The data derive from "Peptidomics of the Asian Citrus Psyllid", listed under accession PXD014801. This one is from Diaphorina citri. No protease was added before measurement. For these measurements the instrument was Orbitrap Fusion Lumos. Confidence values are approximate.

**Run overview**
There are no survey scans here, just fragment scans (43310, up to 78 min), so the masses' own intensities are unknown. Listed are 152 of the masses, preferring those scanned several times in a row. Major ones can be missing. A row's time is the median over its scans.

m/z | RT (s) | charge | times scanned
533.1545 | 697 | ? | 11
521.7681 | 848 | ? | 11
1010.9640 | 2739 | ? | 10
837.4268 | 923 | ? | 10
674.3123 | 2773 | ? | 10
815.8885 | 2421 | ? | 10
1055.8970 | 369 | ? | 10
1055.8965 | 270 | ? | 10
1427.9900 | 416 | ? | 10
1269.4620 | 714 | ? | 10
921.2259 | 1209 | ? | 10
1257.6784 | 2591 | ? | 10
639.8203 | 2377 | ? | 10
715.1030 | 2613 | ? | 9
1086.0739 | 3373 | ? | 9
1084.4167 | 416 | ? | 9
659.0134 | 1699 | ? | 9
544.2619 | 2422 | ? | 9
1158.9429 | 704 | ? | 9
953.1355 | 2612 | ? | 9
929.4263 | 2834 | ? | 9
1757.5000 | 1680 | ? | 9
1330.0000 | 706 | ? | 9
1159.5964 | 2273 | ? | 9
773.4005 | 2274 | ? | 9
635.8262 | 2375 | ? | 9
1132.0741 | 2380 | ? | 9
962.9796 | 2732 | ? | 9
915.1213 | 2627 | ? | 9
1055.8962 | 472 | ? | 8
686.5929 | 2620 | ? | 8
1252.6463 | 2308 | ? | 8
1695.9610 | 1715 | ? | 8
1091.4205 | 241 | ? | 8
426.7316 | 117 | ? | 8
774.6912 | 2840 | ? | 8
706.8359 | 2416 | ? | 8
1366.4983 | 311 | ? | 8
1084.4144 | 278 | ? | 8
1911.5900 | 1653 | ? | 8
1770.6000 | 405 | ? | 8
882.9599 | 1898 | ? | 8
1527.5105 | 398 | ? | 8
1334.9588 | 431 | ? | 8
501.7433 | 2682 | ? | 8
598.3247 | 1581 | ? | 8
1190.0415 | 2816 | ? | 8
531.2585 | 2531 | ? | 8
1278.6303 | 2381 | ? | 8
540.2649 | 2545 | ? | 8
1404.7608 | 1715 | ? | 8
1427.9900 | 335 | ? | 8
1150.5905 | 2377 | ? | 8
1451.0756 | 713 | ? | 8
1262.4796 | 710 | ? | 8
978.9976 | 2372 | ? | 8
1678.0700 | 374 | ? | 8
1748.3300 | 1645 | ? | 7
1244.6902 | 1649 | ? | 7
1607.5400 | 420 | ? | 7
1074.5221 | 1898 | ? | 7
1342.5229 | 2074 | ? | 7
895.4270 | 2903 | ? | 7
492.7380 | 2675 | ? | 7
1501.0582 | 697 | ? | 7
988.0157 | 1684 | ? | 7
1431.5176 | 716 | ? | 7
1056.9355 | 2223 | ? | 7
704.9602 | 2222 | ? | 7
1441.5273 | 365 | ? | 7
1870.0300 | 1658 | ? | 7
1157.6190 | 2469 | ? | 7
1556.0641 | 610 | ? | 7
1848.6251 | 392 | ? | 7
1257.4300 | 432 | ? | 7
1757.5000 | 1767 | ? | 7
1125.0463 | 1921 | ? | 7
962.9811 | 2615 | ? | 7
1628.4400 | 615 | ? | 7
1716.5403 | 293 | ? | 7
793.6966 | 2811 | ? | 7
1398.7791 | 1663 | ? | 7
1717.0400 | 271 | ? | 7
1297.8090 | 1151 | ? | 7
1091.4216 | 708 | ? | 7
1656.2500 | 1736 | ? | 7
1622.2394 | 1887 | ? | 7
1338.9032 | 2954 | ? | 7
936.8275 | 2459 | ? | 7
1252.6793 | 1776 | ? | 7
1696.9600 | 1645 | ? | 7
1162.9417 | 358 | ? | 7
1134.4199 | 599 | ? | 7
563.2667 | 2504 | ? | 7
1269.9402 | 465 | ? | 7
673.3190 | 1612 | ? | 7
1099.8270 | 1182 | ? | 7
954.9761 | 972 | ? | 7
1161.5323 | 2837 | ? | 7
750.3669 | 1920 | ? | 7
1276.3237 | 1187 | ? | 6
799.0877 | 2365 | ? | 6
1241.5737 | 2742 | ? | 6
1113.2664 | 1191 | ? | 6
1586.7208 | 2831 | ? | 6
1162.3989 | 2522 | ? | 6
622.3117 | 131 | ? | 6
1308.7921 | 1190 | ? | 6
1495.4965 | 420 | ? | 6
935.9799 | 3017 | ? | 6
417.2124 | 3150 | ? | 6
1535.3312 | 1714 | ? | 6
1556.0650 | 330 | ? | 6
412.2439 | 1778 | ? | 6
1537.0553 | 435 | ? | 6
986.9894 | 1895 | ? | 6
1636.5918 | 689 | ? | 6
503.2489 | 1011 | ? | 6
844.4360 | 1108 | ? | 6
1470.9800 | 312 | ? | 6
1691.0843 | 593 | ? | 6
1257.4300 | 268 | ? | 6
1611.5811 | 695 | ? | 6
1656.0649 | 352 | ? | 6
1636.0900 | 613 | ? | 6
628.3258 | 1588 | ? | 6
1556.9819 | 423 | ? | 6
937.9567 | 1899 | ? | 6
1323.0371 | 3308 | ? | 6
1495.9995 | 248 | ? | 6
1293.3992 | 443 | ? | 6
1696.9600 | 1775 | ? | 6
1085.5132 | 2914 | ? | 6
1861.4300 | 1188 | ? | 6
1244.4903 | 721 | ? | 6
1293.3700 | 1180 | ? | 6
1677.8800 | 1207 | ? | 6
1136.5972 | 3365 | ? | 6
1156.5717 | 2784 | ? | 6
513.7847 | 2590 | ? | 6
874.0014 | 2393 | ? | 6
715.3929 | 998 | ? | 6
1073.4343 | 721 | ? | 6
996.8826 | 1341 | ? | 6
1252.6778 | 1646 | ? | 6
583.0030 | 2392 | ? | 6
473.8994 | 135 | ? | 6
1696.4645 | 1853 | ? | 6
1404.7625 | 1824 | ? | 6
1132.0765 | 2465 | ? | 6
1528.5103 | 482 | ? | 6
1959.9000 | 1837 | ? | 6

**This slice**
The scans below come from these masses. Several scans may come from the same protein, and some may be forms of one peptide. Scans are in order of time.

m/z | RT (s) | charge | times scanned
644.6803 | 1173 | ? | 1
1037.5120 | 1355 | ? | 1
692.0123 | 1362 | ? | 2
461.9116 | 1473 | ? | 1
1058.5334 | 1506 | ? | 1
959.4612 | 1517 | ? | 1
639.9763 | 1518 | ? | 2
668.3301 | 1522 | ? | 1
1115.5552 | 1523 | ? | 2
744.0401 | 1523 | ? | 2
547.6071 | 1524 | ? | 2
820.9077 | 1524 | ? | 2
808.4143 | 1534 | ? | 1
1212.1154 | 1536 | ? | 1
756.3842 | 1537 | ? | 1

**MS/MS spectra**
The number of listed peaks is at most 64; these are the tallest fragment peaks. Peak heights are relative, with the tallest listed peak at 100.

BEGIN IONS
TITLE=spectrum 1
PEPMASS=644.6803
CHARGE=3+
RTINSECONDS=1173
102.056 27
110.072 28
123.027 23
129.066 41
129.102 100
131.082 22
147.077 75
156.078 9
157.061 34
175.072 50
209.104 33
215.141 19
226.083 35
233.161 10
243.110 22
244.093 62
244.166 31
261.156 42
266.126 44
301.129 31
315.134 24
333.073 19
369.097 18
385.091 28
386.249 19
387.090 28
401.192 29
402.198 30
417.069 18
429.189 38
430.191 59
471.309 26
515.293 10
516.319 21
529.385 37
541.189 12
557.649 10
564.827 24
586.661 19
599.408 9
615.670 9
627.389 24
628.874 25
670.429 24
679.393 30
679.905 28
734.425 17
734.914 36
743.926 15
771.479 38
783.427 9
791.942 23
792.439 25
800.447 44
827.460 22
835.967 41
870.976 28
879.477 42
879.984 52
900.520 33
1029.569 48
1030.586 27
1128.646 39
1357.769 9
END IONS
Best match: SSSANQTKVEETAKRAPK - secure
Source protein: Nucleolin (LOC103514540, A0A3Q0J3Y4)
Identified fragments:
y2 244.166
y4 471.309
y5 599.408
y6 670.429
y7 771.479
y7(2+) 386.249
y8 900.520
y9 1029.569
y9(2+) 515.293
y10 1128.646
y10(2+) 564.827
y11(2+) 628.874
y12 1357.769
y12(2+) 679.393
y14(2+) 800.447
y15(2+) 835.967
y15(3+) 557.649
y16(2+) 879.477
y16(3+) 586.661
y17(3+) 615.670
b2 175.072
y1-18 129.102
y13-18(2+) 734.425
y13-17(2+) 734.914
y14-17(2+) 791.942
y15-17(2+) 827.460
y16-17(2+) 870.976
b2-18 157.061
b3-18 244.093
b4-18 315.134
a2 147.077
internal NQ 243.110
E immonium 102.056
y14-17(2+) isotope 792.439
y16(2+) isotope 879.984

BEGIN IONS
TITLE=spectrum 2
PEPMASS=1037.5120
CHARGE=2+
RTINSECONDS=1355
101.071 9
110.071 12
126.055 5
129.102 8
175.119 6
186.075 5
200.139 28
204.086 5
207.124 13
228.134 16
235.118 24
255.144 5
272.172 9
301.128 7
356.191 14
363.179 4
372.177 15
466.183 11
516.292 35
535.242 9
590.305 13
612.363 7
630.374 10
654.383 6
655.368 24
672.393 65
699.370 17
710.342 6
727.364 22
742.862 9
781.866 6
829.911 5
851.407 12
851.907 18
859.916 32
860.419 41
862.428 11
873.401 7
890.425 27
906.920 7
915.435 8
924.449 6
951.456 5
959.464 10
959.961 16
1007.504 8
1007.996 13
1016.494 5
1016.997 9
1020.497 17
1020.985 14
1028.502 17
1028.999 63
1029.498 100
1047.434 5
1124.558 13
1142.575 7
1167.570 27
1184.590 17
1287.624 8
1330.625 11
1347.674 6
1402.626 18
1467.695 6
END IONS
Best match: NIQPHHYPHYDRPFPR - secure
Source protein: Uncharacterized protein LOC103524647 isoform X1 (LOC103524647, A0A1S3DUM4)
Identified fragments:
y1 175.119
y2 272.172
y4 516.292
y5 672.393
y9 1184.590
y11(2+) 742.862
y13(2+) 859.916
b2 228.134
b3 356.191
b5 590.305
b6 727.364
b7 890.425
b11 1402.626
y2-17 255.144
y5-17 655.368
y9-17 1167.570
y10-17 1330.625
y11-17 1467.695
y13-17(2+) 851.407
y14-17(2+) 915.435
b6-17 710.342
b7-17 873.401
a2 200.139
a6 699.370
a7 862.428
precursor-18(2+) 1028.502
precursor-17(2+) 1028.999
internal PH-28 207.124
internal PH 235.118
internal HY 301.128
internal QPH 363.179
internal PHH 372.177
internal PHHY 535.242
Q immonium 101.071
H immonium 110.071
y13-17(2+) isotope 851.907
y13(2+) isotope 860.419
precursor-17(2+) isotope 1029.498

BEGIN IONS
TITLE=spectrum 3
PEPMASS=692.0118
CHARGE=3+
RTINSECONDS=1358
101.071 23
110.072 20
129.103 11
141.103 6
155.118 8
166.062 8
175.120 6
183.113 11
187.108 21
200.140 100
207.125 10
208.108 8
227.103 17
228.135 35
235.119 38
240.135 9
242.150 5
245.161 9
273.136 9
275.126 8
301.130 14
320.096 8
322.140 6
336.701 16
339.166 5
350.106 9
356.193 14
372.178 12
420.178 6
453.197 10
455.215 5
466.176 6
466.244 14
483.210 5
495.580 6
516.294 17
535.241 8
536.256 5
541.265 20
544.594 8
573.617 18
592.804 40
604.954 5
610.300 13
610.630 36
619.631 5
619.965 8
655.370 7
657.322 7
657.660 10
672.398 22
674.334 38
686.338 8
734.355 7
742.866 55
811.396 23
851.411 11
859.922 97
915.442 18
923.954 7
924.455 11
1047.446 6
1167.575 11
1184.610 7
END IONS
The same neutral mass as scan 2, in a different charge state and at about the same time. The peaks in common include scan 2's b2, b3, y1, y4, y5, y9, y11(2+) and y13(2+).
Best match: NIQPHHYPHYDRPFPR - secure
Source protein: Uncharacterized protein LOC103524647 isoform X1 (LOC103524647, A0A1S3DUM4)
Identified fragments:
y1 175.120
y4 516.294
y5 672.398
y5(2+) 336.701
y9 1184.610
y9(2+) 592.804
y10(2+) 674.334
y11(2+) 742.866
y12(2+) 811.396
y13(2+) 859.922
y13(3+) 573.617
y14(2+) 923.954
b2 228.135
b3 356.193
y5-17 655.370
y9-17 1167.575
y11-17(2+) 734.355
y13-17(2+) 851.411
y14-17(2+) 915.442
b3-17 339.166
a2 200.140
precursor-17(3+) 686.338
internal PH-28 207.125
internal PH 235.119
internal IQ 242.150
internal HY-28 273.136
internal HH 275.126
internal HY 301.130
internal PHH 372.178
internal PHHY 535.241
Q immonium 101.071
H immonium 110.072
y14(2+) isotope 924.455

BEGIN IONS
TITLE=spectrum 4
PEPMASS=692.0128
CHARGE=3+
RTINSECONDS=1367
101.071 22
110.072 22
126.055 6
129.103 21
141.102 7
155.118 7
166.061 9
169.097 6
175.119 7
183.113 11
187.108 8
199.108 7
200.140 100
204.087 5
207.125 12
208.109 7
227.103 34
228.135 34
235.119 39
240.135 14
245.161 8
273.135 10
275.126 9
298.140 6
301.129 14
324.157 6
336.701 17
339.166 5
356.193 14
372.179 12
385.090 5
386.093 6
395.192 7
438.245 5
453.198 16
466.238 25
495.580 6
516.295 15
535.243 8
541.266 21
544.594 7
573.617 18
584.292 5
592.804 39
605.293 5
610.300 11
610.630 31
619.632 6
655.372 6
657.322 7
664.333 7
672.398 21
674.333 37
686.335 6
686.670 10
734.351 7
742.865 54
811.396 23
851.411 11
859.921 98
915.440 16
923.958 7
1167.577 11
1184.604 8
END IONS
Same precursor as scan 3 and at about the same time. The peaks in common include that scan's y9, y9(2+), y10(2+), y11(2+), y12(2+), y13(2+), y13(3+) and y14(2+).
Best match: NIQPHHYPHYDRPFPR - secure
Source protein: Uncharacterized protein LOC103524647 isoform X1 (LOC103524647, A0A1S3DUM4)
Identified fragments:
y1 175.119
y4 516.295
y5 672.398
y5(2+) 336.701
y9 1184.604
y9(2+) 592.804
y10(2+) 674.333
y11(2+) 742.865
y12(2+) 811.396
y13(2+) 859.921
y13(3+) 573.617
y14(2+) 923.958
b2 228.135
b3 356.193
y5-17 655.372
y9-17 1167.577
y9-17(2+) 584.292
y11-17(2+) 734.351
y13-17(2+) 851.411
y14-17(2+) 915.440
b3-17 339.166
a2 200.140
precursor-17(3+) 686.335
internal PH-28 207.125
internal PH 235.119
internal HY-28 273.135
internal HH 275.126
internal HY 301.129
internal PHH 372.179
internal PHHY 535.243
Q immonium 101.071
H immonium 110.072
precursor-17(3+) isotope 686.670

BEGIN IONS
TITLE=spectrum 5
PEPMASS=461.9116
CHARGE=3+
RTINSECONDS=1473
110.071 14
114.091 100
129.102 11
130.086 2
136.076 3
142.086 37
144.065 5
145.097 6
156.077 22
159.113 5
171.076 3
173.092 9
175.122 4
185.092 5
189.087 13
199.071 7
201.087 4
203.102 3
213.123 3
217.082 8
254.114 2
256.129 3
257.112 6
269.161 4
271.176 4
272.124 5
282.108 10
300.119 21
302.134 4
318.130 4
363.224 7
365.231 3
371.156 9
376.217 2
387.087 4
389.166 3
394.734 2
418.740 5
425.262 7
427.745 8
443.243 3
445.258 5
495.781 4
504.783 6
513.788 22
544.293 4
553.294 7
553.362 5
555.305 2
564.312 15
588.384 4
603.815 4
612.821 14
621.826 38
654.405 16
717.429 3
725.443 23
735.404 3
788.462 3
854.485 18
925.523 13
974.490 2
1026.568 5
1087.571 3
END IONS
Best match: [+42.0106]-VDTTAEATKRLH - secure
Source protein: Sorting nexin-3 (LOC103514182, A0A1S3D9U8)
Identified fragments:
y1 156.077
y2 269.161
y3 425.262
y4 553.362
y5 654.405
y6 725.443
y6(2+) 363.224
y7 854.485
y7(2+) 427.745
y8 925.523
y9 1026.568
y9(2+) 513.788
y10(2+) 564.312
y11(2+) 621.826
b1 142.086
b2 257.112
y7-18(2+) 418.740
y9-18(2+) 504.783
y10-18(2+) 555.305
y11-18(2+) 612.821
a1 114.091
internal TA-28 145.097
internal TA 173.092
internal TT-18 185.092
internal DT-28 189.087
internal DT-18 199.071
internal AE 201.087
internal TT 203.102
internal DT 217.082
internal AEA-18 254.114
internal AEA 272.124
internal DTT-18 300.119
internal TAE 302.134
internal DTT 318.130
internal DTTA 389.166
H immonium 110.071

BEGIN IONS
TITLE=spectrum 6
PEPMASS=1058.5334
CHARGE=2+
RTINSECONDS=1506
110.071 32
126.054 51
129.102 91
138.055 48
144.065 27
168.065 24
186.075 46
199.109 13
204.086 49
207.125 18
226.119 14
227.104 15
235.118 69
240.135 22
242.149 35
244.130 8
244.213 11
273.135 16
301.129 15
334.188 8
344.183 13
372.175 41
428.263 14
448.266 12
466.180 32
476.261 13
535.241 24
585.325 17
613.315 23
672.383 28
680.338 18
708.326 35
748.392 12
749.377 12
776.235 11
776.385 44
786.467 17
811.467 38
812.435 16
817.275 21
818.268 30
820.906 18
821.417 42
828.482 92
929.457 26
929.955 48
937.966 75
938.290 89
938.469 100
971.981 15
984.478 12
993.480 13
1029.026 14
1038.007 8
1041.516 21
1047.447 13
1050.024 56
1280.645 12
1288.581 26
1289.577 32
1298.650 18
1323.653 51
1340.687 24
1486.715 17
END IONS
Best match: IQPHHYPHYDRPFPRVG - probable
Source protein: Uncharacterized protein LOC103524647 isoform X1 (LOC103524647, A0A1S3DUM4)
Identified fragments:
y4 428.263
y6 672.383
y7 828.482
y11 1340.687
y13(2+) 820.906
y15(2+) 937.966
b2 242.149
b4 476.261
b5 613.315
b6 776.385
b10 1288.581
y7-17 811.467
y11-17 1323.653
y12-17 1486.715
y15-17(2+) 929.457
b8-17 993.480
a4 448.266
a5 585.325
a6 748.392
precursor-17(2+) 1050.024
internal PHH 372.175
internal PHHY 535.241
H immonium 110.071
y15-17(2+) isotope 929.955
y15(2+) isotope 938.469
b10 isotope 1289.577

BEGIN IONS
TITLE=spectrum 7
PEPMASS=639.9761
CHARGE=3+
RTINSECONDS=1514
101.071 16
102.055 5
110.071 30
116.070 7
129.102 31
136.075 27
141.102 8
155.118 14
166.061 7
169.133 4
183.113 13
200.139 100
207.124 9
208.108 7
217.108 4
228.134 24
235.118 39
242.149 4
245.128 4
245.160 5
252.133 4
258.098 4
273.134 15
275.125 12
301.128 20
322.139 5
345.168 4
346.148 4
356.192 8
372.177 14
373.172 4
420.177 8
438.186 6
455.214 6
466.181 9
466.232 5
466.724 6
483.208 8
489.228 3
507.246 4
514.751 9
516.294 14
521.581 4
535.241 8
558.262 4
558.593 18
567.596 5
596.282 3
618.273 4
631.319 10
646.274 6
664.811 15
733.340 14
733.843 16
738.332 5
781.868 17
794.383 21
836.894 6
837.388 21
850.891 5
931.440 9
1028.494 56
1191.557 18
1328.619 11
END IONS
Compared with scan 2, this peptide measures about 156.10 Da lighter. Recurring here: scan 2's b2 and b3. Moved by the same mass, divided by the ion's charge: scan 2's y2 to 116.070 (y1 here), y5 to 516.294 (y4 here), y9 to 1028.494 (y8 here), y11(2+) to 664.811 (y10(2+) here), y13(2+) to 781.868 (y12(2+) here).
Best match: NIQPHHYPHYDRPFP - secure
Source protein: Uncharacterized protein LOC103524647 isoform X1 (LOC103524647, A0A1S3DUM4)
Identified fragments:
y1 116.070
y4 516.294
y5 631.319
y6 794.383
y7 931.440
y8 1028.494
y8(2+) 514.751
y9 1191.557
y9(2+) 596.282
y10 1328.619
y10(2+) 664.811
y11(2+) 733.340
y12(2+) 781.868
y12(3+) 521.581
b2 228.134
b3 356.192
y2-18 245.128
y13-18(2+) 836.894
y13-17(2+) 837.388
a2 200.139
internal PH-28 207.124
internal PH 235.118
internal IQ 242.149
internal HY-28 273.134
internal HH 275.125
internal HY 301.128
internal PHH 372.177
internal HHY 438.186
internal PHHY 535.241
Q immonium 101.071
H immonium 110.071
Y immonium 136.075
y11(2+) isotope 733.843

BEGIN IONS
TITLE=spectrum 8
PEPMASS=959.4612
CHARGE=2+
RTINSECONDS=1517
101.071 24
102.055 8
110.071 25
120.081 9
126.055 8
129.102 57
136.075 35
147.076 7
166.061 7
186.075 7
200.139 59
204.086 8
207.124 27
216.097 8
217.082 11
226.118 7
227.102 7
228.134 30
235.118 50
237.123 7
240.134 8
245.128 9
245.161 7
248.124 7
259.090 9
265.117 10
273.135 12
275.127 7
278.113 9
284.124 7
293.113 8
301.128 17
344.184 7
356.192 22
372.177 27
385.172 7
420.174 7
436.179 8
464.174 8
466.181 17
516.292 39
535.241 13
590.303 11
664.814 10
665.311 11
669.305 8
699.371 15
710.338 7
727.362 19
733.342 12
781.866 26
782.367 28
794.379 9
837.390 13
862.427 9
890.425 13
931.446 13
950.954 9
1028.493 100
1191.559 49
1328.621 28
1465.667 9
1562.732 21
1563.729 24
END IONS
The same neutral mass as scan 7, in a different charge state and at about the same time. The peaks in common include scan 7's y6, y7, y8, y9, y10, y10(2+), y11(2+) and y12(2+).
Best match: NIQPHHYPHYDRPFP - secure
Source protein: Uncharacterized protein LOC103524647 isoform X1 (LOC103524647, A0A1S3DUM4)
Identified fragments:
y4 516.292
y6 794.379
y7 931.446
y8 1028.493
y9 1191.559
y10 1328.621
y10(2+) 664.814
y11 1465.667
y11(2+) 733.342
y12 1562.732
y12(2+) 781.866
b2 228.134
b3 356.192
b5 590.303
b6 727.362
b7 890.425
y2-18 245.128
y13-17(2+) 837.390
b6-17 710.338
a2 200.139
a6 699.371
a7 862.427
precursor-17(2+) 950.954
internal PH-28 207.124
internal QP 226.118
internal PH 235.118
internal HY-28 273.135
internal HH 275.127
internal HY 301.128
internal PHH 372.177
internal PHHY 535.241
internal PHYDR 669.305
Q immonium 101.071
H immonium 110.071
F immonium 120.081
Y immonium 136.075
y10(2+) isotope 665.311
y12(2+) isotope 782.367
y12 isotope 1563.729

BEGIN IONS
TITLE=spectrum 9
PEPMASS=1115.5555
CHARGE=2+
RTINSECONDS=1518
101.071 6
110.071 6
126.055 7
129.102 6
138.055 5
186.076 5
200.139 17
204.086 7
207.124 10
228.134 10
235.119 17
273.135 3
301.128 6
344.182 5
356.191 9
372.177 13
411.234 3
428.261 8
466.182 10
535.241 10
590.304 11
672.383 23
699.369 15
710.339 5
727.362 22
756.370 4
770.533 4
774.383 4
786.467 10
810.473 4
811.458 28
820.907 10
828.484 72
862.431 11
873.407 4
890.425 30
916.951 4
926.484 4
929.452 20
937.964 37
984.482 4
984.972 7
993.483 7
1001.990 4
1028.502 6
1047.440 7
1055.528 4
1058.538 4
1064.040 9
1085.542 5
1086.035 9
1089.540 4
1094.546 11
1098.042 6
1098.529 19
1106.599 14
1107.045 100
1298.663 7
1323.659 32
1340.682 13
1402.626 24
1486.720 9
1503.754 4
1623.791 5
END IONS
Against scan 6, the neutral mass is about 114.04 Da heavier. Shared peaks include scan 6's y4, y6, y7, y11, y13(2+) and y15(2+). Shifted by that mass: scan 6's b2 to 356.191 (b3 here), b4 to 590.304 (b5 here), b5 to 727.362 (b6 here), b6 to 890.425 (b7 here), b10 to 1402.626 (b11 here).
Best match: NIQPHHYPHYDRPFPRVG - secure
Source protein: Uncharacterized protein LOC103524647 isoform X1 (LOC103524647, A0A1S3DUM4)
Identified fragments:
y4 428.261
y6 672.383
y7 828.484
y11 1340.682
y12 1503.754
y13(2+) 820.907
y15(2+) 937.964
y16(2+) 1001.990
y17(2+) 1058.538
b2 228.134
b3 356.191
b5 590.304
b6 727.362
b7 890.425
b11 1402.626
b16(2+) 1028.502
y4-17 411.234
y7-17 811.458
y8-17 926.484
y9-17 1089.540
y11-17 1323.659
y12-17 1486.720
y13-17 1623.791
y15-17(2+) 929.452
y16-17(2+) 993.483
b6-17 710.339
b7-17 873.407
a2 200.139
a6 699.369
a7 862.431
precursor-17(2+) 1107.045
internal PH-28 207.124
internal PH 235.119
internal HY-28 273.135
internal HY 301.128
internal PHH 372.177
internal PHHY 535.241
Q immonium 101.071
H immonium 110.071

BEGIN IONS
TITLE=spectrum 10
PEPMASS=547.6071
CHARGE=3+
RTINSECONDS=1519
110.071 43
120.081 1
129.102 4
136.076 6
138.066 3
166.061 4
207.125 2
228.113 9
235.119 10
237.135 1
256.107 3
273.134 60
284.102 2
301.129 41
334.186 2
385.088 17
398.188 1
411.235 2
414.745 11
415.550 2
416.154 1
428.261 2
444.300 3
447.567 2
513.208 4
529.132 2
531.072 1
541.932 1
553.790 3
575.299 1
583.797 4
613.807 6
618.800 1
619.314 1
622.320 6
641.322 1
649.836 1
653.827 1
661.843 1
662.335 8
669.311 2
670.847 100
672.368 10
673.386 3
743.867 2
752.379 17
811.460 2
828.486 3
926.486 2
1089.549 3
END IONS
Relative to scan 6, the neutral mass is about 475.25 Da lighter. Recurring here: scan 6's y4 and y7. Moved by the same mass: that scan's b6 to 301.129 (b2 here).
Best match: HYPHYDRPFPRVG - secure
Source protein: Uncharacterized protein LOC103524647 isoform X1 (LOC103524647, A0A1S3DUM4)
Identified fragments:
y4 428.261
y7 828.486
y7(2+) 414.745
y9(2+) 553.790
y10(2+) 622.320
y11(2+) 670.847
y11(3+) 447.567
y12(2+) 752.379
b2 301.129
y4-17 411.235
y7-17 811.460
y8-17 926.486
y9-17 1089.549
y10-17(2+) 613.807
y11-18(2+) 661.843
y11-17(2+) 662.335
y12-17(2+) 743.867
a2 273.134
precursor-17(3+) 541.932
internal PH-28 207.125
internal PH 235.119
internal HYD 416.154
internal PHYD 513.208
internal PHYDR 669.311
H immonium 110.071
F immonium 120.081
Y immonium 136.076

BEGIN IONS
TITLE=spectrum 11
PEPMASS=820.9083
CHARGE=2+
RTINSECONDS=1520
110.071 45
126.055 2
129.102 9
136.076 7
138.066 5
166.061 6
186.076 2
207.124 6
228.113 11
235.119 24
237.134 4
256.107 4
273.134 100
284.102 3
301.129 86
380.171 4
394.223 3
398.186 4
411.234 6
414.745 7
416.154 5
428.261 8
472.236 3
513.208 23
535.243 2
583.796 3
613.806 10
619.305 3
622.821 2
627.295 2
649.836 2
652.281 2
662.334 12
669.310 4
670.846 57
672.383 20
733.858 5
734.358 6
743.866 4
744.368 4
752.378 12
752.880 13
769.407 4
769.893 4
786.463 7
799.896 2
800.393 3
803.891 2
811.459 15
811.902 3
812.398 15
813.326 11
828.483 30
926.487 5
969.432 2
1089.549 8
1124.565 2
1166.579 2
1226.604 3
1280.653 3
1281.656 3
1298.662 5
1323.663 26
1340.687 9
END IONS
Same neutral mass as scan 10, in a different charge state and at about the same time. Recurring here: that scan's b2, y4, y7, y7(2+), y11(2+) and y12(2+).
Best match: HYPHYDRPFPRVG - secure
Source protein: Uncharacterized protein LOC103524647 isoform X1 (LOC103524647, A0A1S3DUM4)
Identified fragments:
y4 428.261
y6 672.383
y7 828.483
y7(2+) 414.745
y11 1340.687
y11(2+) 670.846
y12(2+) 752.378
b2 301.129
b3 398.186
b4 535.243
b6 813.326
b7 969.432
b11(2+) 733.858
y4-17 411.234
y7-17 811.459
y8-17 926.487
y9-17 1089.549
y10-17 1226.604
y10-17(2+) 613.806
y11-17 1323.663
y11-17(2+) 662.334
y12-17(2+) 743.866
b3-18 380.171
a2 273.134
precursor-18(2+) 811.902
precursor-17(2+) 812.398
internal PH-28 207.124
internal PH 235.119
internal HYD 416.154
internal PHYD 513.208
internal PHYDR 669.310
H immonium 110.071
Y immonium 136.076
b11(2+) isotope 734.358
y12-17(2+) isotope 744.368
y12(2+) isotope 752.880

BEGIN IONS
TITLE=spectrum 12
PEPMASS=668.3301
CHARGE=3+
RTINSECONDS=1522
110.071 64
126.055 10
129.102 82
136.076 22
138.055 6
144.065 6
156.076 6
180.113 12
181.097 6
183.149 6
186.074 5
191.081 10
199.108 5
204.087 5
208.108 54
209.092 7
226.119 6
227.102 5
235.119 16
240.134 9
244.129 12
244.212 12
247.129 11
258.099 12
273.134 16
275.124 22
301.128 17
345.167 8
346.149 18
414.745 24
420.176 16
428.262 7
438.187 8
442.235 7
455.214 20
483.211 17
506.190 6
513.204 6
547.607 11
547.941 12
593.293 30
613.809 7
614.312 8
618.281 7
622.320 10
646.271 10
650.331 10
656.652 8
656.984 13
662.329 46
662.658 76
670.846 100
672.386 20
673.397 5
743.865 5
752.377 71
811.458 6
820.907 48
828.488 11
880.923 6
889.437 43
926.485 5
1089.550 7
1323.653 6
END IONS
Against scan 6, this peptide measures about 113.08 Da lighter. The peaks in common include that scan's y4, y6, y7 and y13(2+).
Best match: QPHHYPHYDRPFPRVG - secure
Source protein: Uncharacterized protein LOC103524647 isoform X1 (LOC103524647, A0A1S3DUM4)
Identified fragments:
y4 428.262
y6 672.386
y7 828.488
y7(2+) 414.745
y10(2+) 622.320
y11(2+) 670.846
y12(2+) 752.377
y13(2+) 820.907
y13(3+) 547.607
y14(2+) 889.437
y14(3+) 593.293
b2 226.119
y7-17 811.458
y8-17 926.485
y9-17 1089.550
y10-17(2+) 613.809
y11-17 1323.653
y12-17(2+) 743.865
y14-17(2+) 880.923
b2-18 208.108
b2-17 209.092
b3-18 345.167
b3-17 346.149
b4-17 483.211
b5-17 646.271
precursor-18(3+) 662.329
precursor-17(3+) 662.658
internal PH 235.119
internal HH-28 247.129
internal HY-28 273.134
internal HH 275.124
internal HY 301.128
internal HHY 438.187
H immonium 110.071
Y immonium 136.076
y13(3+) isotope 547.941
y10-17(2+) isotope 614.312

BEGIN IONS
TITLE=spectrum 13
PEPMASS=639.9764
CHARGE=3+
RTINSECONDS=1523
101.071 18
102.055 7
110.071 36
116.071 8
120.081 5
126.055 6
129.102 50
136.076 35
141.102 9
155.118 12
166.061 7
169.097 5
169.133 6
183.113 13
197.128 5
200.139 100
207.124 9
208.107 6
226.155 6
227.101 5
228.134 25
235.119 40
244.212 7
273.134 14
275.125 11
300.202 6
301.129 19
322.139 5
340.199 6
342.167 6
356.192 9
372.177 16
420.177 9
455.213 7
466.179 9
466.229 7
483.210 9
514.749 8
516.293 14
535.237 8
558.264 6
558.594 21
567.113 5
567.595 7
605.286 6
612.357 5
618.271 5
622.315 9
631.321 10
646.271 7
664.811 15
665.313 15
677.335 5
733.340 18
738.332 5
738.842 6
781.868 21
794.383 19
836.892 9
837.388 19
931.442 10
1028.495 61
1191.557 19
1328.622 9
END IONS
The same neutral mass as scan 8, in a different charge state and at about the same time. The peaks in common include that scan's y6, y7, y8, y9, y10, y10(2+), y11(2+) and y12(2+).
Best match: NIQPHHYPHYDRPFP - secure
Source protein: Uncharacterized protein LOC103524647 isoform X1 (LOC103524647, A0A1S3DUM4)
Identified fragments:
y1 116.071
y4 516.293
y5 631.321
y6 794.383
y7 931.442
y7(2+) 466.229
y8 1028.495
y8(2+) 514.749
y9 1191.557
y10 1328.622
y10(2+) 664.811
y11(2+) 733.340
y12(2+) 781.868
b2 228.134
b3 356.192
y13-18(2+) 836.892
y13-17(2+) 837.388
a2 200.139
internal PH-28 207.124
internal PH 235.119
internal HY-28 273.134
internal HH 275.125
internal HY 301.129
internal PHH 372.177
Q immonium 101.071
H immonium 110.071
F immonium 120.081
Y immonium 136.076
y10(2+) isotope 665.313

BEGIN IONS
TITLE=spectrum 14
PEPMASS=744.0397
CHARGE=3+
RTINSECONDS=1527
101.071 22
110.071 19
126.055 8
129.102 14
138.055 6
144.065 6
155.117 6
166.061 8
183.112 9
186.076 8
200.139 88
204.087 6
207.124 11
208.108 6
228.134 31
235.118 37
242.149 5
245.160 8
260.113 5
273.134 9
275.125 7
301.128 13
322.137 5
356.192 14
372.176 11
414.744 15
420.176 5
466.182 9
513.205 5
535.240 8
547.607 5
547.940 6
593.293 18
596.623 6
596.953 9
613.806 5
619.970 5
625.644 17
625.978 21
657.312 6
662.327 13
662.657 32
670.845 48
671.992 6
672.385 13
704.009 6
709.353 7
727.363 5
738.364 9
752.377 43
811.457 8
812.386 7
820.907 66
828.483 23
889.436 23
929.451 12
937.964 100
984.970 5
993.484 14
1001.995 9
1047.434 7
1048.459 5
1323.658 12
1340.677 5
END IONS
The same neutral mass as scan 9, at another charge and at about the same time. Recurring here: scan 9's b3, b6, y6, y7, y11, y13(2+), y15(2+) and y16(2+).
Best match: NIQPHHYPHYDRPFPRVG - probable
Source protein: Uncharacterized protein LOC103524647 isoform X1 (LOC103524647, A0A1S3DUM4)
Identified fragments:
y6 672.385
y7 828.483
y7(2+) 414.744
y11 1340.677
y11(2+) 670.845
y12(2+) 752.377
y13(2+) 820.907
y14(2+) 889.436
y15(2+) 937.964
y15(3+) 625.644
y16(2+) 1001.995
b2 228.134
b3 356.192
b6 727.363
y7-17 811.457
y10-17(2+) 613.806
y11-17 1323.658
y11-17(2+) 662.327
y13-17(2+) 812.386
y15-17(2+) 929.451
y16-17(2+) 993.484
b6-18 709.353
a2 200.139
precursor-17(3+) 738.364
internal PH-28 207.124
internal PH 235.118
internal IQ 242.149
internal HY-28 273.134
internal HH 275.125
internal HY 301.128
internal PHH 372.176
internal PHYD 513.205
internal PHHY 535.240
Q immonium 101.071
H immonium 110.071
y15(3+) isotope 625.978

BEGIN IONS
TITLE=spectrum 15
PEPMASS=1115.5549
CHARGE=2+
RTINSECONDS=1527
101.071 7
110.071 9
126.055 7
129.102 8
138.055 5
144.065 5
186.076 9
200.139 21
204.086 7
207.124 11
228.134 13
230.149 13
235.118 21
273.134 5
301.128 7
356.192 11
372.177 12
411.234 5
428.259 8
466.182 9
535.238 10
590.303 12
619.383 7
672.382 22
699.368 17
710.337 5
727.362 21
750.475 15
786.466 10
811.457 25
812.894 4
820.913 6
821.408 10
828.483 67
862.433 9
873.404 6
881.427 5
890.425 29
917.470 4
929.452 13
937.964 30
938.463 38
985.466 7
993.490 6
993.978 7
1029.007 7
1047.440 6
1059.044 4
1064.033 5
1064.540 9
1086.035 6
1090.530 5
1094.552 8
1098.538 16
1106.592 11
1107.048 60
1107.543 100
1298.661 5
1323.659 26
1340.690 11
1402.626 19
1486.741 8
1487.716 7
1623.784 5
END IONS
The same precursor as scan 9 and at about the same time. Shared peaks include that scan's b7, b11, y4, y6, y7, y11, y13(2+) and y15(2+).
Best match: NIQPHHYPHYDRPFPRVG - secure
Source protein: Uncharacterized protein LOC103524647 isoform X1 (LOC103524647, A0A1S3DUM4)
Identified fragments:
y4 428.259
y6 672.382
y7 828.483
y11 1340.690
y13(2+) 820.913
y15(2+) 937.964
b2 228.134
b3 356.192
b5 590.303
b6 727.362
b7 890.425
b11 1402.626
y4-17 411.234
y7-17 811.457
y11-17 1323.659
y13-17 1623.784
y15-17(2+) 929.452
b6-17 710.337
b7-17 873.404
a2 200.139
a6 699.368
a7 862.433
precursor-17(2+) 1107.048
internal PH-28 207.124
internal PH 235.118
internal HY-28 273.134
internal HY 301.128
internal PHH 372.177
internal PHHY 535.238
Q immonium 101.071
H immonium 110.071
y13(2+) isotope 821.408
y15(2+) isotope 938.463
precursor-17(2+) isotope 1107.543

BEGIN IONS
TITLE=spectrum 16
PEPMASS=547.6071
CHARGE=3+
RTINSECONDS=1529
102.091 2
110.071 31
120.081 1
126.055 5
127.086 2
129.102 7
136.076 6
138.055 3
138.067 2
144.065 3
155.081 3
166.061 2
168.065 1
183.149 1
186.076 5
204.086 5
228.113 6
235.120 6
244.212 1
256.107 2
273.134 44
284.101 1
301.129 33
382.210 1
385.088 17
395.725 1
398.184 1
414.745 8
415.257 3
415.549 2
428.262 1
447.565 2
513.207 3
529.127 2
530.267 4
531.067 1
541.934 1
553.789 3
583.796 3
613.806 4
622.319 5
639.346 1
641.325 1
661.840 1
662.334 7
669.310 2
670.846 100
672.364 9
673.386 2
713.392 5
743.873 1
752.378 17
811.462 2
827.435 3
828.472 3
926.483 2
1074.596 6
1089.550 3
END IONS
Same precursor as scan 10 and at about the same time. Shared peaks include scan 10's b2, y4, y7(2+), y9(2+), y10(2+), y11(2+), y11(3+) and y12(2+).
Best match: HYPHYDRPFPRVG - secure
Source protein: Uncharacterized protein LOC103524647 isoform X1 (LOC103524647, A0A1S3DUM4)
Identified fragments:
y4 428.262
y7(2+) 414.745
y9(2+) 553.789
y10(2+) 622.319
y11(2+) 670.846
y11(3+) 447.565
y12(2+) 752.378
b2 301.129
b3 398.184
y7-17 811.462
y8-17 926.483
y9-17 1089.550
y10-17(2+) 613.806
y11-18(2+) 661.840
y11-17(2+) 662.334
a2 273.134
precursor-17(3+) 541.934
internal PH 235.120
internal PHYD 513.207
internal PHYDR 669.310
H immonium 110.071
F immonium 120.081
Y immonium 136.076

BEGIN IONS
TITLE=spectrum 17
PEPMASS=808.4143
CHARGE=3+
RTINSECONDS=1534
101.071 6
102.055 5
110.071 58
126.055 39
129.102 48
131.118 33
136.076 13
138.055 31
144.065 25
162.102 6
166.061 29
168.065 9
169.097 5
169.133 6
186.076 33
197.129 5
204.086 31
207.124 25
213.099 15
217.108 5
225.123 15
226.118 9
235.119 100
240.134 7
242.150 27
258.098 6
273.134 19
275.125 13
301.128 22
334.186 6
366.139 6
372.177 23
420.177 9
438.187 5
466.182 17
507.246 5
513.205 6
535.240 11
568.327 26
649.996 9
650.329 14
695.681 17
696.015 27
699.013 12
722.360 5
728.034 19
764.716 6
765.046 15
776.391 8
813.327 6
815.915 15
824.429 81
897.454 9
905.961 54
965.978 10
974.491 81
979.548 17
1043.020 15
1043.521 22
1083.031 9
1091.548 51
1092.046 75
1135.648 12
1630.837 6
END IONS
Relative to scan 6, this peptide measures about 307.17 Da heavier. The peaks in common include that scan's b2 and b6. Shifted by that mass, divided by the ion's charge: that scan's y6 to 979.548 (y9 here), y7 to 1135.648 (y10 here), y13(2+) to 974.491 (y16(2+) here), y15(2+) to 1091.548 (y18(2+) here).
Best match: IQPHHYPHYDRPFPRVGIHG - probable
Source protein: Uncharacterized protein LOC103524647 isoform X1 (LOC103524647, A0A1S3DUM4)
Identified fragments:
y2 213.099
y9 979.548
y10 1135.648
y10(2+) 568.327
y14(2+) 824.429
y15(2+) 905.961
y16(2+) 974.491
y17(2+) 1043.020
y17(3+) 695.681
y18(2+) 1091.548
y18(3+) 728.034
b2 242.150
b6 776.391
y14-17 1630.837
y14-17(2+) 815.915
y15-17(2+) 897.454
y16-17(2+) 965.978
y18-17(2+) 1083.031
b2-17 225.123
internal PHH 372.177
internal HHY 438.187
internal PHHY 535.240
Q immonium 101.071
H immonium 110.071
Y immonium 136.076
y17(3+) isotope 696.015
y17(2+) isotope 1043.521
y18(2+) isotope 1092.046

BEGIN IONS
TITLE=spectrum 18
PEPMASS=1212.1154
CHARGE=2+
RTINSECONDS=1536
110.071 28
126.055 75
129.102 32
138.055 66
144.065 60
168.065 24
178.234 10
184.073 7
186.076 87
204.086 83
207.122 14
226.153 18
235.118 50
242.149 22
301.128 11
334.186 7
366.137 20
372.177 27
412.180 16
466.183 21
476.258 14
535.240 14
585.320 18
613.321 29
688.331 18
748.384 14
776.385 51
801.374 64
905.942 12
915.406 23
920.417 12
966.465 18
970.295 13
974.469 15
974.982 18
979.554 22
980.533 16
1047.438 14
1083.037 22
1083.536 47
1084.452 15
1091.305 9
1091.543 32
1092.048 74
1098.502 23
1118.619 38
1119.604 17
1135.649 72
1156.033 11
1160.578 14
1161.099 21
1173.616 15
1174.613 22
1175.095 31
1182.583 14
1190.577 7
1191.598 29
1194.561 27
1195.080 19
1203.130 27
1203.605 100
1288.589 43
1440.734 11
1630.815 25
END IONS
The same neutral mass as scan 17, in a different charge state and at about the same time. Recurring here: scan 17's b2, b6, y9, y10 and y18(2+).
Best match: IQPHHYPHYDRPFPRVGIHG - probable
Source protein: Uncharacterized protein LOC103524647 isoform X1 (LOC103524647, A0A1S3DUM4)
Identified fragments:
y9 979.554
y10 1135.649
y18(2+) 1091.543
b2 242.149
b4 476.258
b5 613.321
b6 776.385
b10 1288.589
b19(2+) 1174.613
y10-17 1118.619
y14-17 1630.815
y18-17(2+) 1083.037
precursor-18(2+) 1203.130
precursor-17(2+) 1203.605
internal PHH 372.177
internal PHHY 535.240
H immonium 110.071
y18-17(2+) isotope 1083.536
y18(2+) isotope 1092.048

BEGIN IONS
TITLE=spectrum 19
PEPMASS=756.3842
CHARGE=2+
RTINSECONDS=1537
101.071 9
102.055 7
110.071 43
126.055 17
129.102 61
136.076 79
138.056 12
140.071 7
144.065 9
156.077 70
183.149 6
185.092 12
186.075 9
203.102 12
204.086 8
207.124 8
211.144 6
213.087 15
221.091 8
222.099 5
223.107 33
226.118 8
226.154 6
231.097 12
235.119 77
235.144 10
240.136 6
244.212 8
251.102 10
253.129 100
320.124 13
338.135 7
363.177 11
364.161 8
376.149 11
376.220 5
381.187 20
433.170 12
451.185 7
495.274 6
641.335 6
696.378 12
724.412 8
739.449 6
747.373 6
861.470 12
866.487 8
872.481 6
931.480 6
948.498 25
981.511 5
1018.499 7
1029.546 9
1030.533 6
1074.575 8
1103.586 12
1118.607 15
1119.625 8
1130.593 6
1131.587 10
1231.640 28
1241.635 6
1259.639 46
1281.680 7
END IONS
Best match: ETYGISPRNIQPH - secure
Source protein: Uncharacterized protein LOC103524647 isoform X1 (LOC103524647, A0A1S3DUM4)
Identified fragments:
y1 156.077
y2 253.129
y3 381.187
y7 861.470
y8 948.498
y10 1118.607
y11 1281.680
y11(2+) 641.335
b2 231.097
b4 451.185
b9 1018.499
b10 1131.587
b11 1259.639
y2-18 235.119
y3-18 363.177
y3-17 364.161
y8-17 931.480
b2-18 213.087
b3-18 376.149
b4-18 433.170
b11-18 1241.635
a1 102.055
a2 203.102
a10 1103.586
a11 1231.640
precursor-18(2+) 747.373
internal SP 185.092
internal YG 221.091
internal QP 226.118
Q immonium 101.071
H immonium 110.071
Y immonium 136.076

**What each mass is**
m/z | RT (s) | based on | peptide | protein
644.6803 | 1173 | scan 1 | SSSANQTKVEETAKRAPK | Nucleolin (A0A3Q0J3Y4)
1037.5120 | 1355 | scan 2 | NIQPHHYPHYDRPFPR | Uncharacterized protein LOC103524647 isoform X1 (A0A1S3DUM4)
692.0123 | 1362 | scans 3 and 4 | NIQPHHYPHYDRPFPR | Uncharacterized protein LOC103524647 isoform X1 (A0A1S3DUM4)
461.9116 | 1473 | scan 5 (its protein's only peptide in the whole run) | [+42.0106]-VDTTAEATKRLH | Sorting nexin-3 (A0A1S3D9U8) (rests on one peptide)
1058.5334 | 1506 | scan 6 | IQPHHYPHYDRPFPRVG | Uncharacterized protein LOC103524647 isoform X1 (A0A1S3DUM4)
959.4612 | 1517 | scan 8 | NIQPHHYPHYDRPFP | Uncharacterized protein LOC103524647 isoform X1 (A0A1S3DUM4)
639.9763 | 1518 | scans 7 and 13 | NIQPHHYPHYDRPFP | Uncharacterized protein LOC103524647 isoform X1 (A0A1S3DUM4)
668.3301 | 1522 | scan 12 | QPHHYPHYDRPFPRVG | Uncharacterized protein LOC103524647 isoform X1 (A0A1S3DUM4)
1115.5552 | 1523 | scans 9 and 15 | NIQPHHYPHYDRPFPRVG | Uncharacterized protein LOC103524647 isoform X1 (A0A1S3DUM4)
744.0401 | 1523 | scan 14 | NIQPHHYPHYDRPFPRVG | Uncharacterized protein LOC103524647 isoform X1 (A0A1S3DUM4)
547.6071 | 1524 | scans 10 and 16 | HYPHYDRPFPRVG | Uncharacterized protein LOC103524647 isoform X1 (A0A1S3DUM4)
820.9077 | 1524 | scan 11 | HYPHYDRPFPRVG | Uncharacterized protein LOC103524647 isoform X1 (A0A1S3DUM4)
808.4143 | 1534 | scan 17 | IQPHHYPHYDRPFPRVGIHG | Uncharacterized protein LOC103524647 isoform X1 (A0A1S3DUM4)
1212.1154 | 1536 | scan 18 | IQPHHYPHYDRPFPRVGIHG | Uncharacterized protein LOC103524647 isoform X1 (A0A1S3DUM4)
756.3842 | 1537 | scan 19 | ETYGISPRNIQPH | Uncharacterized protein LOC103524647 isoform X1 (A0A1S3DUM4)

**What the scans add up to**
- Scans 2, 3, 4, 6, 7, 8, 9, 10, 11, 12, 13, 14, 15, 16, 17, 18 and 19: 8 peptides of Uncharacterized protein LOC103524647 isoform X1 (LOC103524647, A0A1S3DUM4). These scans cover residues 112-140 of its 241 residues.